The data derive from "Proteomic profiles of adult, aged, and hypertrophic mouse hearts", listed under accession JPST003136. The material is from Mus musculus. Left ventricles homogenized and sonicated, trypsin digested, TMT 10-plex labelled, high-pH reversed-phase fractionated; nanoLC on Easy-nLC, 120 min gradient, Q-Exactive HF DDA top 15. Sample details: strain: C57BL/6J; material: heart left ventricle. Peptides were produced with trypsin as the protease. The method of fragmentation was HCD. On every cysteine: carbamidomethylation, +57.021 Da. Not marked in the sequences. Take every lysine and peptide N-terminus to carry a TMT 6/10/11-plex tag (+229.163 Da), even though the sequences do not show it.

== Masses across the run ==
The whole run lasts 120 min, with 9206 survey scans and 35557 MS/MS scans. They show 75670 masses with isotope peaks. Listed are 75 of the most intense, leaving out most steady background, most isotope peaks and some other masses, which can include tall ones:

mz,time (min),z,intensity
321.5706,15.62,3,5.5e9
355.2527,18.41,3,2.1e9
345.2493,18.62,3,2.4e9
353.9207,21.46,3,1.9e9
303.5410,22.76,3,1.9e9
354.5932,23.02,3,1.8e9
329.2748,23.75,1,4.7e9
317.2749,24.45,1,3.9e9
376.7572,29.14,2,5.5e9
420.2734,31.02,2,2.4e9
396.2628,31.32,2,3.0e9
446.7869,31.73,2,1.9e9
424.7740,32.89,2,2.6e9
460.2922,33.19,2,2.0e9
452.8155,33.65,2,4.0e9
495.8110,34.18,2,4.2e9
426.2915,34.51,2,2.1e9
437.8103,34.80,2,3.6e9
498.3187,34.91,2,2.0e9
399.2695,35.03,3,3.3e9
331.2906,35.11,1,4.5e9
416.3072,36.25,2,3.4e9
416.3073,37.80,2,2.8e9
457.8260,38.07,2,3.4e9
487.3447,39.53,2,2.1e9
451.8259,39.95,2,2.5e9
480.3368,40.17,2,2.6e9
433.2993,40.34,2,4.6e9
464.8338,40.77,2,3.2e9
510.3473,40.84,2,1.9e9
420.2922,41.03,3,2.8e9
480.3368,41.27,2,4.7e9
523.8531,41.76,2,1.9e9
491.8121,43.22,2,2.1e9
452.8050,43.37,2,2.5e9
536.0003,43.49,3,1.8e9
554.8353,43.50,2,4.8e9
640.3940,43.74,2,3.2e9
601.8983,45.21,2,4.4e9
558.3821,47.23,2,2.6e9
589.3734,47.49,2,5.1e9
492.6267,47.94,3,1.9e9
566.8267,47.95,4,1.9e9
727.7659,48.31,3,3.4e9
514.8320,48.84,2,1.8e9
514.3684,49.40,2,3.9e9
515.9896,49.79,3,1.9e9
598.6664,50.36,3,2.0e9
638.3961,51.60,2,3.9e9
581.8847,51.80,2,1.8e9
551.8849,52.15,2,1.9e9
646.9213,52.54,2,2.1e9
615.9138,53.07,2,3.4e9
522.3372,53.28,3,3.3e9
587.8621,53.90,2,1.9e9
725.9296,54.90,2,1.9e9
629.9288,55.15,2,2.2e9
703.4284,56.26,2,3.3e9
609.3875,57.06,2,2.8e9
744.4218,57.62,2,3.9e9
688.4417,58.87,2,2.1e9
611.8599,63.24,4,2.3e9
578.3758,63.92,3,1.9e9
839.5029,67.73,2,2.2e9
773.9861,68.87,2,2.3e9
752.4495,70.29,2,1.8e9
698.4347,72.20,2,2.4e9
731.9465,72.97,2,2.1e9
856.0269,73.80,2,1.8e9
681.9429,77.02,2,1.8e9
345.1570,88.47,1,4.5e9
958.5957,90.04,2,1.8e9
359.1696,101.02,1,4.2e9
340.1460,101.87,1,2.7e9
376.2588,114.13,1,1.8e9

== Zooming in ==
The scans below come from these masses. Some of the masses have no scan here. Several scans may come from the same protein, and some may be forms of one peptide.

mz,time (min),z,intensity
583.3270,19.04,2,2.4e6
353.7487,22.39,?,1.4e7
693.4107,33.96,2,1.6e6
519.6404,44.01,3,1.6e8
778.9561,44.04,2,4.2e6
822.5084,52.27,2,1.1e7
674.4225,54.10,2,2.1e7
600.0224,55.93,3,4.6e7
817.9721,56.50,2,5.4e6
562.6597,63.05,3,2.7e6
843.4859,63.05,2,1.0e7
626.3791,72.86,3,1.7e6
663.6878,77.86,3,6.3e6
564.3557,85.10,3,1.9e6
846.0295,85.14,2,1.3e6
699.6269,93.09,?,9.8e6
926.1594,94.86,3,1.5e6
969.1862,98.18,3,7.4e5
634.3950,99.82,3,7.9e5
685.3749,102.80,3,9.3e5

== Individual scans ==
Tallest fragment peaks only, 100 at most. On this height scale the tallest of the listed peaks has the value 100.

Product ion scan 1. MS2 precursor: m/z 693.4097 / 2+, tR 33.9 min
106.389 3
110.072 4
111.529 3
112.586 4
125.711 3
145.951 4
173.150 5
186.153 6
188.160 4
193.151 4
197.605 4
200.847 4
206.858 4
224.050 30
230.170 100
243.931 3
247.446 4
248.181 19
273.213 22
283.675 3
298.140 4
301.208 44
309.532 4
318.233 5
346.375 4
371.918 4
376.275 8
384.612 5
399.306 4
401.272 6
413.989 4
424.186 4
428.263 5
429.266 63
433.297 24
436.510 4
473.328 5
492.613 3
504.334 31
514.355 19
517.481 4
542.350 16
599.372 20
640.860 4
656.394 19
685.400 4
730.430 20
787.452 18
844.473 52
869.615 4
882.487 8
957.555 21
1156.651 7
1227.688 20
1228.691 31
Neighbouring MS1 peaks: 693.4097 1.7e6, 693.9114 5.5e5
First choice: AQIGGPEAGK (confidence 0.99)
From: Heat shock protein beta-1 (Hspb1, P14602)
Peak labels: 230.170 -> intact tag | 273.213 -> a1 | 298.140 -> int. PEA | 301.208 -> b1 | 376.275 -> y1 | 401.272 -> a2 | 429.266 -> b2 | 433.297 -> y2 | 504.334 -> y3 | 514.355 -> a3 | 542.350 -> b3 | 599.372 -> b4 | 656.394 -> b5 | 730.430 -> y5 | 787.452 -> y6 | 844.473 -> y7 | 882.487 -> b7 | 957.555 -> y8

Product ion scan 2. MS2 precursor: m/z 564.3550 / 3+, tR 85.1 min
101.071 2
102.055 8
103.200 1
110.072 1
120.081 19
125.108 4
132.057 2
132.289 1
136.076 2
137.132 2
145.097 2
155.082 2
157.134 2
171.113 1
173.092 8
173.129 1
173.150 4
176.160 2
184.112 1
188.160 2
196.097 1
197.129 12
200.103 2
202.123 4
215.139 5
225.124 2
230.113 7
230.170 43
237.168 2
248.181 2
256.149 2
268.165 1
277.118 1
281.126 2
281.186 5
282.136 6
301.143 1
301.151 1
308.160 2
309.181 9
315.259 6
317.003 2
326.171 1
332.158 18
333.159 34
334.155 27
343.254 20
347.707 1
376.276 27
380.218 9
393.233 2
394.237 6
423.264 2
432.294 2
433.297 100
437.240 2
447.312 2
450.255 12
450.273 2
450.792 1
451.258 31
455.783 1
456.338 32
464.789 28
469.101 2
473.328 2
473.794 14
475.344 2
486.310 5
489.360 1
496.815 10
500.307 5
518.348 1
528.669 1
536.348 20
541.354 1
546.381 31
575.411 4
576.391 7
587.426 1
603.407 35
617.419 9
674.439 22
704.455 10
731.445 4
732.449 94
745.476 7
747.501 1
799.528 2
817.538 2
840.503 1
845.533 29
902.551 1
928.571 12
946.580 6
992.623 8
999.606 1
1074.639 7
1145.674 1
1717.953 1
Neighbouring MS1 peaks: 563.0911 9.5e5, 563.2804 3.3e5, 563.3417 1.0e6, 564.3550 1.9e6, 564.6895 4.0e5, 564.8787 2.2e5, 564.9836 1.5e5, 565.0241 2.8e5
First choice: ILFEITAGALGK (confidence 0.99)
From: Charged multivesicular body protein 3 (Chmp3, Q9CQ10)
Peak labels: 102.055 -> imm E | 120.081 -> imm F | 145.097 -> int. TA-CO | 155.082 -> int. TA-H2O | 171.113 -> int. LG | 173.092 -> int. TA | 197.129 -> int. IT-H2O | 200.103 -> int. AGA | 215.139 -> int. IT | 230.113 -> int. TAG | 230.170 -> intact tag | 277.118 -> int. FE | 301.151 -> int. TAGA | 315.259 -> a1 | 343.254 -> b1 | 376.276 -> y1 | 433.297 -> y2 | 450.273 -> y11^3+ | 456.338 -> b2 | 546.381 -> y3 | 575.411 -> a3 | 603.407 -> b3 | 617.419 -> y4 | 674.439 -> y5 | 704.455 -> a4 | 732.449 -> b4 | 745.476 -> y6 | 817.538 -> a5 | 845.533 -> b5 | 928.571 -> b6-H2O | 946.580 -> b6 | 999.606 -> b7-H2O | 1074.639 -> b8 | 1145.674 -> b9

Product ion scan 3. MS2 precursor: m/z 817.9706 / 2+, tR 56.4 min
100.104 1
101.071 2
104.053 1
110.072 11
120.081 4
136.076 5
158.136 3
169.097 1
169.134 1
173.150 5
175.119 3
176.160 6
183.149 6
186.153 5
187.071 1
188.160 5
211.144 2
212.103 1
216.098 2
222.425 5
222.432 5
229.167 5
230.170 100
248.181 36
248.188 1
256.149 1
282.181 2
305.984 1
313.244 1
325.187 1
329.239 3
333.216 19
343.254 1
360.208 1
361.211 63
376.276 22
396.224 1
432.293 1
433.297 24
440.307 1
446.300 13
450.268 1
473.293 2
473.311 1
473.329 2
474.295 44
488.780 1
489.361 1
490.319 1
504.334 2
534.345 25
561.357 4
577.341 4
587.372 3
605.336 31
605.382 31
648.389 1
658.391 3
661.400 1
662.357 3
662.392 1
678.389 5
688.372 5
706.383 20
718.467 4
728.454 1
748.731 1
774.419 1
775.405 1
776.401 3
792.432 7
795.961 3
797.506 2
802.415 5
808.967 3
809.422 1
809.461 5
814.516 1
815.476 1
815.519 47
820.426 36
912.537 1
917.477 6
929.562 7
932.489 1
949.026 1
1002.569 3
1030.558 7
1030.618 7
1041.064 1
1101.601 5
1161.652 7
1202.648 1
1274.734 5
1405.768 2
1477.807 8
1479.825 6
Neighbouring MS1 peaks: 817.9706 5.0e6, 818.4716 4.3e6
First choice: MIMTNPIATGK (confidence 0.99)
From: LIM and cysteine-rich domains protein 1 (Lmcd1, Q8VEE1)
Peak labels: 104.053 -> imm M | 183.149 -> int. PI-CO | 211.144 -> int. PI | 212.103 -> int. NP | 216.098 -> int. TN | 230.170 -> intact tag | 282.181 -> int. PIA | 325.187 -> int. NPI | 333.216 -> a1 | 361.211 -> b1 | 376.276 -> y1 | 396.224 -> int. NPIA | 433.297 -> y2 | 446.300 -> a2 | 474.295 -> b2 | 534.345 -> y3 | 577.341 -> a3 | 587.372 -> y4-H2O | 605.336 -> b3 | 605.382 -> y4 | 678.389 -> a4 | 688.372 -> b4-H2O | 706.383 -> b4 | 718.467 -> y5 | 792.432 -> a5 | 797.506 -> y6-H2O | 802.415 -> b5-H2O | 808.967 -> precursor-H2O^2+ | 809.461 -> precursor-NH3^2+ | 815.519 -> y6 | 820.426 -> b5 | 912.537 -> y7-NH3 | 917.477 -> b6 | 929.562 -> y7 | 1002.569 -> a7 | 1030.558 -> b7 | 1030.618 -> y8 | 1101.601 -> b8 | 1161.652 -> y9 | 1202.648 -> b9 | 1274.734 -> y10

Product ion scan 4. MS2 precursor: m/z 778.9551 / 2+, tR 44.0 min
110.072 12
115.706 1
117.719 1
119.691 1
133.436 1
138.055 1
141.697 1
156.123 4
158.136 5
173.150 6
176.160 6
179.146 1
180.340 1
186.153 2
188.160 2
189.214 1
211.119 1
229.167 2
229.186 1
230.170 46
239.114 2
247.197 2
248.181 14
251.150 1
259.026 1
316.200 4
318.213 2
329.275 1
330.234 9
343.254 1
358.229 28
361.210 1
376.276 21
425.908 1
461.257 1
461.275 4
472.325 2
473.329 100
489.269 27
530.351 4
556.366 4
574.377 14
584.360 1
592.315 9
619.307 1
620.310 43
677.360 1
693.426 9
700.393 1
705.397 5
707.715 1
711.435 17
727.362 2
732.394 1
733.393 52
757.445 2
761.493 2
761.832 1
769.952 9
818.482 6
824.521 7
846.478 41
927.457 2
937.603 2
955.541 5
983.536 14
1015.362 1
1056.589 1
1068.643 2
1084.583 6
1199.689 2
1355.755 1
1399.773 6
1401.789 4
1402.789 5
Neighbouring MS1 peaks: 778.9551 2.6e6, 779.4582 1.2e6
First choice: QMMLIHTPK (confidence 0.99)
From: ATP synthase F(0) complex subunit a (Mtatp6, P00848)
Peak labels: 110.072 -> imm H | 211.119 -> int. HT-CO | 230.170 -> intact tag | 239.114 -> int. HT | 251.150 -> int. IH | 330.234 -> a1 | 358.229 -> b1 | 376.276 -> y1 | 461.275 -> a2 | 473.329 -> y2 | 489.269 -> b2 | 556.366 -> y3-H2O | 574.377 -> y3 | 592.315 -> a3 | 620.310 -> b3 | 693.426 -> y4-H2O | 705.397 -> a4 | 711.435 -> y4 | 733.393 -> b4 | 769.952 -> precursor-H2O^2+ | 818.482 -> a5 | 824.521 -> y5 | 846.478 -> b5 | 937.603 -> y6 | 955.541 -> a6 | 983.536 -> b6 | 1056.589 -> a7 | 1068.643 -> y7 | 1084.583 -> b7 | 1199.689 -> y8

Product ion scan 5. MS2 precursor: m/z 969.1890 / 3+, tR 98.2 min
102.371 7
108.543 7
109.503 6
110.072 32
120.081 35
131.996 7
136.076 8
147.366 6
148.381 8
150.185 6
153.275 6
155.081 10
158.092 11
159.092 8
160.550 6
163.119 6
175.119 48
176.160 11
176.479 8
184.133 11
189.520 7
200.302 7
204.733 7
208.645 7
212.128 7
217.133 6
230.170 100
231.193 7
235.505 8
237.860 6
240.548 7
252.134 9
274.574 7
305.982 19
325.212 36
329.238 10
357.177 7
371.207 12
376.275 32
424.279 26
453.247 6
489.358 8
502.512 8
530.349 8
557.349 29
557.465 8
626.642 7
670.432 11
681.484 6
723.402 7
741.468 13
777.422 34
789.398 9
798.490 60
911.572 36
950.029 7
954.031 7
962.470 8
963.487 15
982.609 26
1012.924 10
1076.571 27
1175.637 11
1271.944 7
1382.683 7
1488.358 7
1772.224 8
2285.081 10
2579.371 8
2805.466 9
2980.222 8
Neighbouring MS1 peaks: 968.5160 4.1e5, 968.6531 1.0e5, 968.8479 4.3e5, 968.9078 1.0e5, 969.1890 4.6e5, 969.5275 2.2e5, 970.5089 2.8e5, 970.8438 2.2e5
First choice: VVELAGLAPGPFCGMVLADFGAEVVR at M+2 (confidence 0.90)
From: Alpha-methylacyl-CoA racemase (Amacr, O09174)
Peak labels: 120.081 -> imm F | 158.092 -> y1-NH3 | 175.119 -> y1 | 230.170 -> intact tag | 252.134 -> int. PGP | 329.238 -> b1 | 357.177 -> int. GAEV | 557.349 -> b3 | 670.432 -> b4 | 741.468 -> b5 | 777.422 -> y7 | 798.490 -> b6 | 911.572 -> b7 | 963.487 -> y9 | 982.609 -> b8 | 1076.571 -> y10 | 1175.637 -> y11

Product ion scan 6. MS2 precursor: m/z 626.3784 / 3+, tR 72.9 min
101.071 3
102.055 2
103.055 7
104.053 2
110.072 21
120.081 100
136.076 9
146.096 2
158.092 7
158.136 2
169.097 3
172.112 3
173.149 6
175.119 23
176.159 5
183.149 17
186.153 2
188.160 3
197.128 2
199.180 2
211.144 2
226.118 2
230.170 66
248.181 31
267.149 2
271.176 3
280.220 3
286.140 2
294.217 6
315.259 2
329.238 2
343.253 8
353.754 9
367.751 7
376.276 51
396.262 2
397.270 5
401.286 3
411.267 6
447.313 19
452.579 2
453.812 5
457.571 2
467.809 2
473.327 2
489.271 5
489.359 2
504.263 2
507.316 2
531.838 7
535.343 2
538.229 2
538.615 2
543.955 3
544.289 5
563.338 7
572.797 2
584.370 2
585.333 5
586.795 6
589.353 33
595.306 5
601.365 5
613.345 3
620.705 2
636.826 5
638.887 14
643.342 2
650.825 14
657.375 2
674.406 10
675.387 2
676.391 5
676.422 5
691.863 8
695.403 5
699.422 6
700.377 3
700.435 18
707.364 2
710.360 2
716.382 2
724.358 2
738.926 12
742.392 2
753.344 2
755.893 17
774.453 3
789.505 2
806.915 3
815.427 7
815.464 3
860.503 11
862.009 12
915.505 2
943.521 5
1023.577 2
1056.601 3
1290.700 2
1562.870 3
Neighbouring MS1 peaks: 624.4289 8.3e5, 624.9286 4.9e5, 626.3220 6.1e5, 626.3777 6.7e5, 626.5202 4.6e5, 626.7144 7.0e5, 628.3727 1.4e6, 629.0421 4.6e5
First choice: KFSLQDVAELLR (confidence 0.99)
From: NAD-dependent protein deacetylase sirtuin-3 (Sirt3, Q8R104)
Peak labels: 101.071 -> imm Q | 102.055 -> imm E | 120.081 -> imm F | 158.092 -> y1-NH3 | 175.119 -> y1 | 230.170 -> intact tag | 271.176 -> y2-NH3 | 286.140 -> int. DVA | 294.217 -> b1^2+ | 367.751 -> b2^2+ | 401.286 -> y3 | 411.267 -> b3^2+ | 467.809 -> b4^2+ | 531.838 -> b5^2+ | 589.353 -> b6^2+ | 601.365 -> y5 | 620.705 -> precursor-NH3^3+ | 638.887 -> b7^2+ | 674.406 -> b8^2+ | 700.435 -> y6 | 738.926 -> b9^2+ | 815.464 -> y7 | 943.521 -> y8 | 1056.601 -> y9 | 1290.700 -> y11

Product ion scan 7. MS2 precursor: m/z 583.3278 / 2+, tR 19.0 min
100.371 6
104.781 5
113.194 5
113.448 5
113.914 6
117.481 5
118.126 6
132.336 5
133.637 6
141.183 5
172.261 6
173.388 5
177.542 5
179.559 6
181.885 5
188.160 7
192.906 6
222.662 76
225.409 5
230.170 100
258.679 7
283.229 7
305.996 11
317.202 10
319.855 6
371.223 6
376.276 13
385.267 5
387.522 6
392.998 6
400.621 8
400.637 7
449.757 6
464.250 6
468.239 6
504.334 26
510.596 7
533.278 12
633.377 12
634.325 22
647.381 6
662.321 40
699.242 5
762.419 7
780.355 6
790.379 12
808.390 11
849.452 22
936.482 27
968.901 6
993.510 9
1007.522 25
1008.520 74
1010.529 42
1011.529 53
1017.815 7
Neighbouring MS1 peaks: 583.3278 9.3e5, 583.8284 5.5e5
First choice: SESQ[+0.9840]GAK (confidence 0.40); SEQ[+0.9840]SGAK (confidence 0.30)
The order of two neighbouring residues is in doubt.
Peak labels for the first candidate: 230.170 -> intact tag | 317.202 -> b1 | 376.276 -> y1 | 504.334 -> y3 | 533.278 -> b3 | 633.377 -> y4 | 634.325 -> a4 | 662.321 -> b4 | 790.379 -> b6 | 849.452 -> y6

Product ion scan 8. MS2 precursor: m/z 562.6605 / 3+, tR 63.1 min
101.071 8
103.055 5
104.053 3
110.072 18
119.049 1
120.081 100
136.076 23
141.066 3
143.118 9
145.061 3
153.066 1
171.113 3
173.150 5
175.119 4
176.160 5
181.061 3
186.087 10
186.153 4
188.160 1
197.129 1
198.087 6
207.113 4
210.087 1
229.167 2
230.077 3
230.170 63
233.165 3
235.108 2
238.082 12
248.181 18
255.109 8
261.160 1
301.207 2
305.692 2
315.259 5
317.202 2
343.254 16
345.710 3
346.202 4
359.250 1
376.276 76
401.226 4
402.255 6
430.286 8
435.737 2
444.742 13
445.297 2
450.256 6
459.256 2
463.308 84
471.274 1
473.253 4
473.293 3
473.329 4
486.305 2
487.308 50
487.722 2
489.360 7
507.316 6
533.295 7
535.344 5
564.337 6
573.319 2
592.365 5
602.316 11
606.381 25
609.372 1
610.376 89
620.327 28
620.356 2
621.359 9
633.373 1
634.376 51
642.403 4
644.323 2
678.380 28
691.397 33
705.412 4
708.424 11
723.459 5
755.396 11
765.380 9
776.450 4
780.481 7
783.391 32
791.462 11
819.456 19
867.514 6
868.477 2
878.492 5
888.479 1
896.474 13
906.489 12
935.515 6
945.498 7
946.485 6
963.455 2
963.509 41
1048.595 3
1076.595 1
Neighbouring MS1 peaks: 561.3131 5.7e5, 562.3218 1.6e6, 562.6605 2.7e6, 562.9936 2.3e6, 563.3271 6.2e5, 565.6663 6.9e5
First choice: LSGFGQSGIFSK (confidence 0.99)
From: Alpha-methylacyl-CoA racemase (Amacr, O09174)
Peak labels: 101.071 -> imm Q | 120.081 -> imm F | 143.118 -> int. GI-CO | 145.061 -> int. SG | 171.113 -> int. GI | 186.087 -> int. GQ | 207.113 -> int. FS-CO | 230.170 -> intact tag | 233.165 -> int. IF-CO | 235.108 -> int. FS | 261.160 -> int. IF | 305.692 -> y3^2+ | 315.259 -> a1 | 343.254 -> b1 | 359.250 -> y1-NH3 | 376.276 -> y1 | 430.286 -> b2 | 445.297 -> y2-H2O | 463.308 -> y2 | 487.308 -> b3 | 592.365 -> y3-H2O | 606.381 -> a4 | 610.376 -> y3 | 620.327 -> y10-NH3^2+ | 634.376 -> b4 | 691.397 -> b5 | 723.459 -> y4 | 780.481 -> y5 | 791.462 -> a6 | 819.456 -> b6 | 867.514 -> y6 | 878.492 -> a7 | 888.479 -> b7-H2O | 906.489 -> b7 | 935.515 -> a8 | 945.498 -> b8-H2O | 946.485 -> b8-NH3 | 963.509 -> b8 | 1048.595 -> a9 | 1076.595 -> b9

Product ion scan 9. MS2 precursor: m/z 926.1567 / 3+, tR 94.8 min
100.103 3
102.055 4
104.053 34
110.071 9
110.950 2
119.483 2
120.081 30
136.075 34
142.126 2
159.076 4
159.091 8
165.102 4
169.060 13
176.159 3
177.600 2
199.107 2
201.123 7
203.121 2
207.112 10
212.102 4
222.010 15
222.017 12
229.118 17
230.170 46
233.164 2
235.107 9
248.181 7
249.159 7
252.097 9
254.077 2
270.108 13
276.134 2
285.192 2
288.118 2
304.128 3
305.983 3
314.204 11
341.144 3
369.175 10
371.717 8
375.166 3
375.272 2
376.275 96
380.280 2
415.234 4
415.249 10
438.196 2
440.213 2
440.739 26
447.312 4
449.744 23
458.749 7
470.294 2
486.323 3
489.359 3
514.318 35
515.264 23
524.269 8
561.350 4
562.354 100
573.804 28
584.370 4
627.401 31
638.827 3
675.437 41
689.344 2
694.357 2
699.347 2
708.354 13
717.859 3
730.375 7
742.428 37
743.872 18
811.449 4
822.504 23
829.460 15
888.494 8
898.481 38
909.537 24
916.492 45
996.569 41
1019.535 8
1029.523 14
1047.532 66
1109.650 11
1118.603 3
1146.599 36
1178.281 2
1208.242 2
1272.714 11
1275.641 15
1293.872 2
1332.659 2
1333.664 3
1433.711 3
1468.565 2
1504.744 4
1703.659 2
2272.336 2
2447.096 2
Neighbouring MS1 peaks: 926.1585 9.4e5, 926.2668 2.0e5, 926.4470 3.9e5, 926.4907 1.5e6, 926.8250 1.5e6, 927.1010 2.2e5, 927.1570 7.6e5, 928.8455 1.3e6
First choice: GQVIDSSMVEGTAYLSSFLWK (confidence 0.99)
From: Alpha-methylacyl-CoA racemase (Amacr, O09174)
Peak labels: 102.055 -> imm E | 104.053 -> imm M | 120.081 -> imm F | 136.075 -> imm Y | 159.076 -> int. GT | 159.091 -> imm W | 201.123 -> int. LS | 207.112 -> int. AY-CO | 229.118 -> int. ID | 230.170 -> intact tag | 235.107 -> int. AY | 270.108 -> int. EGT-H2O | 288.118 -> int. EGT | 376.275 -> y1 | 415.249 -> b2 | 486.323 -> a3 | 514.318 -> b3 | 562.354 -> y2 | 627.401 -> b4 | 675.437 -> y3 | 742.428 -> b5 | 811.449 -> b6-H2O | 822.504 -> y4 | 829.460 -> b6 | 888.494 -> a7 | 898.481 -> b7-H2O | 909.537 -> y5 | 916.492 -> b7 | 996.569 -> y6 | 1019.535 -> a8 | 1029.523 -> b8-H2O | 1047.532 -> b8 | 1109.650 -> y7 | 1118.603 -> a9 | 1146.599 -> b9 | 1272.714 -> y8 | 1275.641 -> b10 | 1332.659 -> b11 | 1333.664 -> b11 isotope | 1433.711 -> b12 | 1504.744 -> b13

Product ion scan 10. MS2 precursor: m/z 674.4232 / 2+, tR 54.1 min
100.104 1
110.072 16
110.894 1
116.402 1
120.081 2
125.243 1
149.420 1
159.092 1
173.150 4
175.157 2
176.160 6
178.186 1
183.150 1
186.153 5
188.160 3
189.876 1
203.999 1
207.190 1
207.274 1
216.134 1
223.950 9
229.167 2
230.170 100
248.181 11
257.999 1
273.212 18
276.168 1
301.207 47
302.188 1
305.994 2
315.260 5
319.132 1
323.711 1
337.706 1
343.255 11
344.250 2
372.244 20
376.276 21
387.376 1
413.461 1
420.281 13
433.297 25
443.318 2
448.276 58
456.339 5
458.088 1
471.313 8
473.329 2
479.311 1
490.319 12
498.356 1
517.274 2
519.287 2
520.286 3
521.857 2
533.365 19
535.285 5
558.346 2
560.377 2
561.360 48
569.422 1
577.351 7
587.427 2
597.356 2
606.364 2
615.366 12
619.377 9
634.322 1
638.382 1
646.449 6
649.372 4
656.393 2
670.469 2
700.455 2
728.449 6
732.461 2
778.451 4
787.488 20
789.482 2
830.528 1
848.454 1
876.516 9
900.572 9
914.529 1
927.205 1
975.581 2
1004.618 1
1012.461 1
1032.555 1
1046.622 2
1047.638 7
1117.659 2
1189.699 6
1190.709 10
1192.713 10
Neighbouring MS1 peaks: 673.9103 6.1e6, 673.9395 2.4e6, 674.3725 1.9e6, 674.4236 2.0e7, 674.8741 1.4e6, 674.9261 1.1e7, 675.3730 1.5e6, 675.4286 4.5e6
First choice: AFILPSGGK (confidence 0.99)
From: Corrinoid adenosyltransferase MMAB (Mmab, Q9D273)
Peak labels: 120.081 -> imm F | 230.170 -> intact tag | 273.212 -> a1 | 301.207 -> b1 | 337.706 -> y5^2+ | 376.276 -> y1 | 420.281 -> a2 | 433.297 -> y2 | 448.276 -> b2 | 490.319 -> y3 | 533.365 -> a3 | 561.360 -> b3 | 577.351 -> y4 | 656.393 -> y5-H2O | 787.488 -> y6 | 900.572 -> y7 | 1047.638 -> y8

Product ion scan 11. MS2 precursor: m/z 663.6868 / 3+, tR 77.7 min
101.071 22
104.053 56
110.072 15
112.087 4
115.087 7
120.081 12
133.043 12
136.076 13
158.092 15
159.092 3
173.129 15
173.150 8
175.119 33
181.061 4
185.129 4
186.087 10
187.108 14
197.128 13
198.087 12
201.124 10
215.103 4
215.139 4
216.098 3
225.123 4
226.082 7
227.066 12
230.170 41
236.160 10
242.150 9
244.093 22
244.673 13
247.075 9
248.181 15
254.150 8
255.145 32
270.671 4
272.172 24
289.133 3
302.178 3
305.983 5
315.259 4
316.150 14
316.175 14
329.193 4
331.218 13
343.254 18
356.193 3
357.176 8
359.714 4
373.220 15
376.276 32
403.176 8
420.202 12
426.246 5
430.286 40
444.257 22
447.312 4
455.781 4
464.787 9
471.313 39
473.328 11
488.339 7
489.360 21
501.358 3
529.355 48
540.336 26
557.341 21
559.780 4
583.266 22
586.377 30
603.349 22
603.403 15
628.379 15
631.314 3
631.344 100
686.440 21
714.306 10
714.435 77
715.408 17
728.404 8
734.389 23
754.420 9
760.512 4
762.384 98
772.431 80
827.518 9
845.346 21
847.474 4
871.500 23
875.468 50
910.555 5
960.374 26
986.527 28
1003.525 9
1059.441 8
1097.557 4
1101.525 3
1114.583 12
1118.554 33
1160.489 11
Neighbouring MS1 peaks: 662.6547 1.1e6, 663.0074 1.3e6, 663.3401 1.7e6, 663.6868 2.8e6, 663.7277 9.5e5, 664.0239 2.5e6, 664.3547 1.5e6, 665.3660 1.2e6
First choice: IQCMLQDVGSALATPR (confidence 0.99)
From: Corrinoid adenosyltransferase MMAB (Mmab, Q9D273)
Peak labels: 101.071 -> imm Q | 104.053 -> imm M | 112.087 -> imm R-NH3 | 133.043 -> imm C(cam) | 158.092 -> y1-NH3 | 175.119 -> y1 | 185.129 -> int. AL | 187.108 -> int. DV-CO | 198.087 -> int. GSA-H2O | 215.103 -> int. DV | 216.098 -> int. GSA | 230.170 -> intact tag | 242.150 -> int. LQ | 244.093 -> int. QD | 255.145 -> y2-NH3 | 272.172 -> y2 | 315.259 -> a1 | 343.254 -> b1 | 356.193 -> y3-NH3 | 357.176 -> int. LQD | 373.220 -> y3 | 426.246 -> y4-H2O | 444.257 -> y4 | 471.313 -> b2 | 557.341 -> y5 | 603.349 -> a3 | 628.379 -> y6 | 631.344 -> b3 | 715.408 -> y7 | 734.389 -> a4 | 754.420 -> y8-H2O | 762.384 -> b4 | 772.431 -> y8 | 847.474 -> a5 | 871.500 -> y9 | 875.468 -> b5 | 986.527 -> y10 | 1003.525 -> b6 | 1097.557 -> y11-NH3 | 1101.525 -> b7-NH3 | 1114.583 -> y11 | 1118.554 -> b7

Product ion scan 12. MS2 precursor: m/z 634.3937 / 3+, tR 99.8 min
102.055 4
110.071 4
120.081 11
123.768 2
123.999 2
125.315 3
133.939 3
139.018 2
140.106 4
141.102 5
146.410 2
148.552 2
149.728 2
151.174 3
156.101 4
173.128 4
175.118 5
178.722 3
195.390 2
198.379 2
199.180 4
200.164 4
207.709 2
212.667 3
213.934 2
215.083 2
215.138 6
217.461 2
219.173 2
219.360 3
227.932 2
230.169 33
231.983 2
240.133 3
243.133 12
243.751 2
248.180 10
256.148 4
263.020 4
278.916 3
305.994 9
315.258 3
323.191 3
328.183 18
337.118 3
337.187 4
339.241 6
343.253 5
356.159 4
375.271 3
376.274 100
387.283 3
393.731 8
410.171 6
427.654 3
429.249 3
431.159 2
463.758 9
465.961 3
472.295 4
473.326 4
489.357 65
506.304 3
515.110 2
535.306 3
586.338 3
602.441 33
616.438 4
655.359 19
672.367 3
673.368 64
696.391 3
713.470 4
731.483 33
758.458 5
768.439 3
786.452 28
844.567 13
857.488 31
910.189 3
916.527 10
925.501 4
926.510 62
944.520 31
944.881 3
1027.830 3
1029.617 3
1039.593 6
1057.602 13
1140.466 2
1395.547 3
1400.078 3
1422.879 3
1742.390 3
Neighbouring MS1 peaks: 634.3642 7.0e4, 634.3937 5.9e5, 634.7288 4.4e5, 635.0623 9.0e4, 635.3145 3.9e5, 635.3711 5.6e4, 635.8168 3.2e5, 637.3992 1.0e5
First choice: IENSLASLLELLK (confidence 0.99)
From: N-alpha-acetyltransferase 25, NatB auxiliary subunit (Naa25, Q8BWZ3)
Peak labels: 102.055 -> imm E | 215.138 -> int. LE-CO | 230.169 -> intact tag | 243.133 -> int. LE | 315.258 -> a1 | 343.253 -> b1 | 376.274 -> y1 | 472.295 -> b2 | 489.357 -> y2 | 586.338 -> b3 | 602.441 -> y3 | 655.359 -> b4-H2O | 673.368 -> b4 | 713.470 -> y4-H2O | 731.483 -> y4 | 758.458 -> a5 | 768.439 -> b5-H2O | 786.452 -> b5 | 844.567 -> y5 | 857.488 -> b6 | 916.527 -> a7 | 926.510 -> b7-H2O | 944.520 -> b7 | 1039.593 -> b8-H2O | 1057.602 -> b8

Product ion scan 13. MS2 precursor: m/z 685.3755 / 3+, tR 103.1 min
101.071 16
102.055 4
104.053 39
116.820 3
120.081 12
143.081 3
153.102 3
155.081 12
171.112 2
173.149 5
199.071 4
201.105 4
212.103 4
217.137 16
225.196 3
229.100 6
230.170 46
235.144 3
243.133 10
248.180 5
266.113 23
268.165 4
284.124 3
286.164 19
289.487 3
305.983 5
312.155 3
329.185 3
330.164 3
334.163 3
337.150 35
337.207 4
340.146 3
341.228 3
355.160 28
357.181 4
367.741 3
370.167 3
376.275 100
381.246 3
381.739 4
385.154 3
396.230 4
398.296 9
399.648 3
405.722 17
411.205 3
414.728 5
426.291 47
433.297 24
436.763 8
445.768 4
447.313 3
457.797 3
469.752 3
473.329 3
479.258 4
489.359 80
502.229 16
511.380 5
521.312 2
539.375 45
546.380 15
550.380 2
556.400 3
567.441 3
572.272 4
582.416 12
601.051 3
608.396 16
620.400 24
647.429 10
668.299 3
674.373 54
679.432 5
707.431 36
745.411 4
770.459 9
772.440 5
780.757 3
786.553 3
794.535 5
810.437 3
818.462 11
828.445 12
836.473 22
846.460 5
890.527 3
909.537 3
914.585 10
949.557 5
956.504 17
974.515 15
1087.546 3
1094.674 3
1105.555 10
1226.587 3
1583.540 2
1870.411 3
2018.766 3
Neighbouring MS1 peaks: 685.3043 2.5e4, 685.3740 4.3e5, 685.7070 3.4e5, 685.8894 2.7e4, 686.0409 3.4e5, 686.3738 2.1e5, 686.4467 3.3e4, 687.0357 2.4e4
First choice: YQHGLEFGRSCLK at M+1 (confidence 0.25)
From: N-alpha-acetyltransferase 25, NatB auxiliary subunit (Naa25, Q8BWZ3), if the peptide is right
Peak labels: 101.071 -> imm Q | 102.055 -> imm E | 120.081 -> imm F | 230.170 -> intact tag | 376.275 -> y1 | 405.722 -> b5-H2O^2+ | 414.728 -> b5^2+ | 479.258 -> b6^2+ | 489.359 -> y2 | 810.437 -> b5-H2O | 828.445 -> b5 | 949.557 -> y6 | 1087.546 -> b7-NH3

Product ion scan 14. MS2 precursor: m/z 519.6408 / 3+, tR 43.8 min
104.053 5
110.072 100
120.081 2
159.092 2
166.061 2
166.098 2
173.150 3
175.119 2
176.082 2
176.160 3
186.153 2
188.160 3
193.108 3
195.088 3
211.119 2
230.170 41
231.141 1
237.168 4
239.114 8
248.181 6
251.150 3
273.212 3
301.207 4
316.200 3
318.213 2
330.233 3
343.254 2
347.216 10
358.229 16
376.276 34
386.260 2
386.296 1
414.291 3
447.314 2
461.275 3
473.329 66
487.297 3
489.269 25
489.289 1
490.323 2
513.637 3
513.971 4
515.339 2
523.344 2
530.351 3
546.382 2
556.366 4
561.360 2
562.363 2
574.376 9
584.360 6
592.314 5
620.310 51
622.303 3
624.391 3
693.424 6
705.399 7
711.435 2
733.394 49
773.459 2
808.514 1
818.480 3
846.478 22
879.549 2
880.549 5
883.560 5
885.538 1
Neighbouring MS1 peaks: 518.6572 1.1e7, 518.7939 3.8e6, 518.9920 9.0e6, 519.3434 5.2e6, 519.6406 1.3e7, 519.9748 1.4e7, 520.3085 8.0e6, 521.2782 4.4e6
The same neutral mass as scan 4, in a different charge state and at about the same time. The peaks in common include scan 4's b2, b3, b4, b5, y1, y2, y3 and y4.
First choice: QMMLIHTPK (confidence 0.99)
From: ATP synthase F(0) complex subunit a (Mtatp6, P00848)
Peak labels: 104.053 -> imm M | 110.072 -> imm H | 211.119 -> int. HT-CO | 230.170 -> intact tag | 237.168 -> y2^2+ | 239.114 -> int. HT | 251.150 -> int. IH | 330.233 -> a1 | 347.216 -> y4-H2O^2+ | 358.229 -> b1 | 376.276 -> y1 | 461.275 -> a2 | 473.329 -> y2 | 489.269 -> b2 | 513.637 -> precursor-H2O^3+ | 513.971 -> precursor-H2O^3+ isotope | 556.366 -> y3-H2O | 574.376 -> y3 | 592.314 -> a3 | 620.310 -> b3 | 693.424 -> y4-H2O | 705.399 -> a4 | 711.435 -> y4 | 733.394 -> b4 | 818.480 -> a5 | 846.478 -> b5

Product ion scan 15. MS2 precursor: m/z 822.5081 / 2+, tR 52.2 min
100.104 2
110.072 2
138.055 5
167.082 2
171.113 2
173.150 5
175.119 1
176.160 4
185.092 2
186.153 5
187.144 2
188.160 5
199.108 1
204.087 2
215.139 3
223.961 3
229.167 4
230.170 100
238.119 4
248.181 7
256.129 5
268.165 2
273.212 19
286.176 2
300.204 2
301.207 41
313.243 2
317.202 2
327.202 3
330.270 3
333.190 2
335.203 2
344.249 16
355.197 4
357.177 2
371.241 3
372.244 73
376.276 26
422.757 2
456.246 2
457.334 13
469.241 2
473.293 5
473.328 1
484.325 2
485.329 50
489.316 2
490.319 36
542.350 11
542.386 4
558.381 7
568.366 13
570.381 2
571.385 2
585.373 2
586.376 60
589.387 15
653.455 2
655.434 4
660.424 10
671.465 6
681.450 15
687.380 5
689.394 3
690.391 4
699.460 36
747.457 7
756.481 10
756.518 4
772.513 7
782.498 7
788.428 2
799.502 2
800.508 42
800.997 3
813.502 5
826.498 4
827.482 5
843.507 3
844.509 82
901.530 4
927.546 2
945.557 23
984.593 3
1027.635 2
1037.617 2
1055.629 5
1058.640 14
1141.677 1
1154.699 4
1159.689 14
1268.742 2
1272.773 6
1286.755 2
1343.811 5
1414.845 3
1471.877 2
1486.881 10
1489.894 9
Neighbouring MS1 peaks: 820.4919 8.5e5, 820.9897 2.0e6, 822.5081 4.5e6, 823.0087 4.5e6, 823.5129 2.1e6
First choice: AALTLTPSAVNK (confidence 0.99)
From: Iron-sulfur cluster assembly 1 homolog, mitochondrial (Isca1, Q9D924)
Peak labels: 167.082 -> int. PS-H2O | 171.113 -> int. AV | 185.092 -> int. PS | 187.144 -> int. LT-CO | 199.108 -> int. TP | 215.139 -> int. LT | 230.170 -> intact tag | 238.119 -> int. PSA-H2O | 256.129 -> int. PSA | 268.165 -> int. ALT-H2O | 273.212 -> a1 | 286.176 -> int. ALT | 301.207 -> b1 | 344.249 -> a2 | 355.197 -> int. PSAV | 357.177 -> int. TPSA | 372.244 -> b2 | 376.276 -> y1 | 422.757 -> y6^2+ | 457.334 -> a3 | 469.241 -> int. PSAVN | 473.293 -> y2-NH3 | 485.329 -> b3 | 490.319 -> y2 | 558.381 -> a4 | 568.366 -> b4-H2O | 586.376 -> b4 | 589.387 -> y3 | 660.424 -> y4 | 671.465 -> a5 | 681.450 -> b5-H2O | 699.460 -> b5 | 747.457 -> y5 | 772.513 -> a6 | 782.498 -> b6-H2O | 800.508 -> b6 | 813.502 -> precursor-H2O^2+ | 826.498 -> y6-H2O | 827.482 -> y6-NH3 | 844.509 -> y6 | 927.546 -> y7-H2O | 945.557 -> y7 | 984.593 -> b8 | 1027.635 -> a9 | 1037.617 -> b9-H2O | 1055.629 -> b9 | 1058.640 -> y8 | 1141.677 -> y9-H2O | 1154.699 -> b10 | 1159.689 -> y9 | 1268.742 -> b11 | 1272.773 -> y10 | 1343.811 -> y11

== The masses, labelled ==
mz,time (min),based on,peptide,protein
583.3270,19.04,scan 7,SESQ[+0.9840]GAK (only a guess),-
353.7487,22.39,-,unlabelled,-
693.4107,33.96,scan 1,AQIGGPEAGK,Hspb1
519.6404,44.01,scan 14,QMMLIHTPK,Mtatp6
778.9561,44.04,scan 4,QMMLIHTPK,Mtatp6
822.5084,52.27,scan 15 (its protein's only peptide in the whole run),AALTLTPSAVNK,Isca1 (rests on one peptide)
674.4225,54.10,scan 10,AFILPSGGK,Mmab
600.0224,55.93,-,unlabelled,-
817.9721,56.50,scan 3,MIMTNPIATGK,Lmcd1
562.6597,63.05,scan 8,LSGFGQSGIFSK,Amacr
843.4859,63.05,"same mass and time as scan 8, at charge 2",LSGFGQSGIFSK,Amacr
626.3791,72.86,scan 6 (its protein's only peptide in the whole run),KFSLQDVAELLR,Sirt3 (rests on one peptide)
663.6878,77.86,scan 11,IQCMLQDVGSALATPR,Mmab
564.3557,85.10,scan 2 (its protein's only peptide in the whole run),ILFEITAGALGK,Chmp3 (rests on one peptide)
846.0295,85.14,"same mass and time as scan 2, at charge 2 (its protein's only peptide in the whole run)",ILFEITAGALGK,Chmp3 (rests on one peptide)
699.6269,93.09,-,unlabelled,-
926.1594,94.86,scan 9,GQVIDSSMVEGTAYLSSFLWK,Amacr
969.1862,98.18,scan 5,VVELAGLAPGPFCGMVLADFGAEVVR at M+2,Amacr
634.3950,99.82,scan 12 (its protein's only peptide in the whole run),IENSLASLLELLK,Naa25 (rests on one peptide)
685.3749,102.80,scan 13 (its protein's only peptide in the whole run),YQHGLEFGRSCLK at M+1 (only a guess),"Naa25, if the peptide is right (rests on one peptide)"

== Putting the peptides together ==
- Scans 5, 8 and 9: 3 peptides of Alpha-methylacyl-CoA racemase (Amacr, O09174). These scans cover residues 8-33, 106-117 and 176-196 of its 381 residues.
- Scans 10 and 11: 2 peptides of Corrinoid adenosyltransferase MMAB (Mmab, Q9D273). These scans cover residues 111-126 and 163-171 of its 237 residues.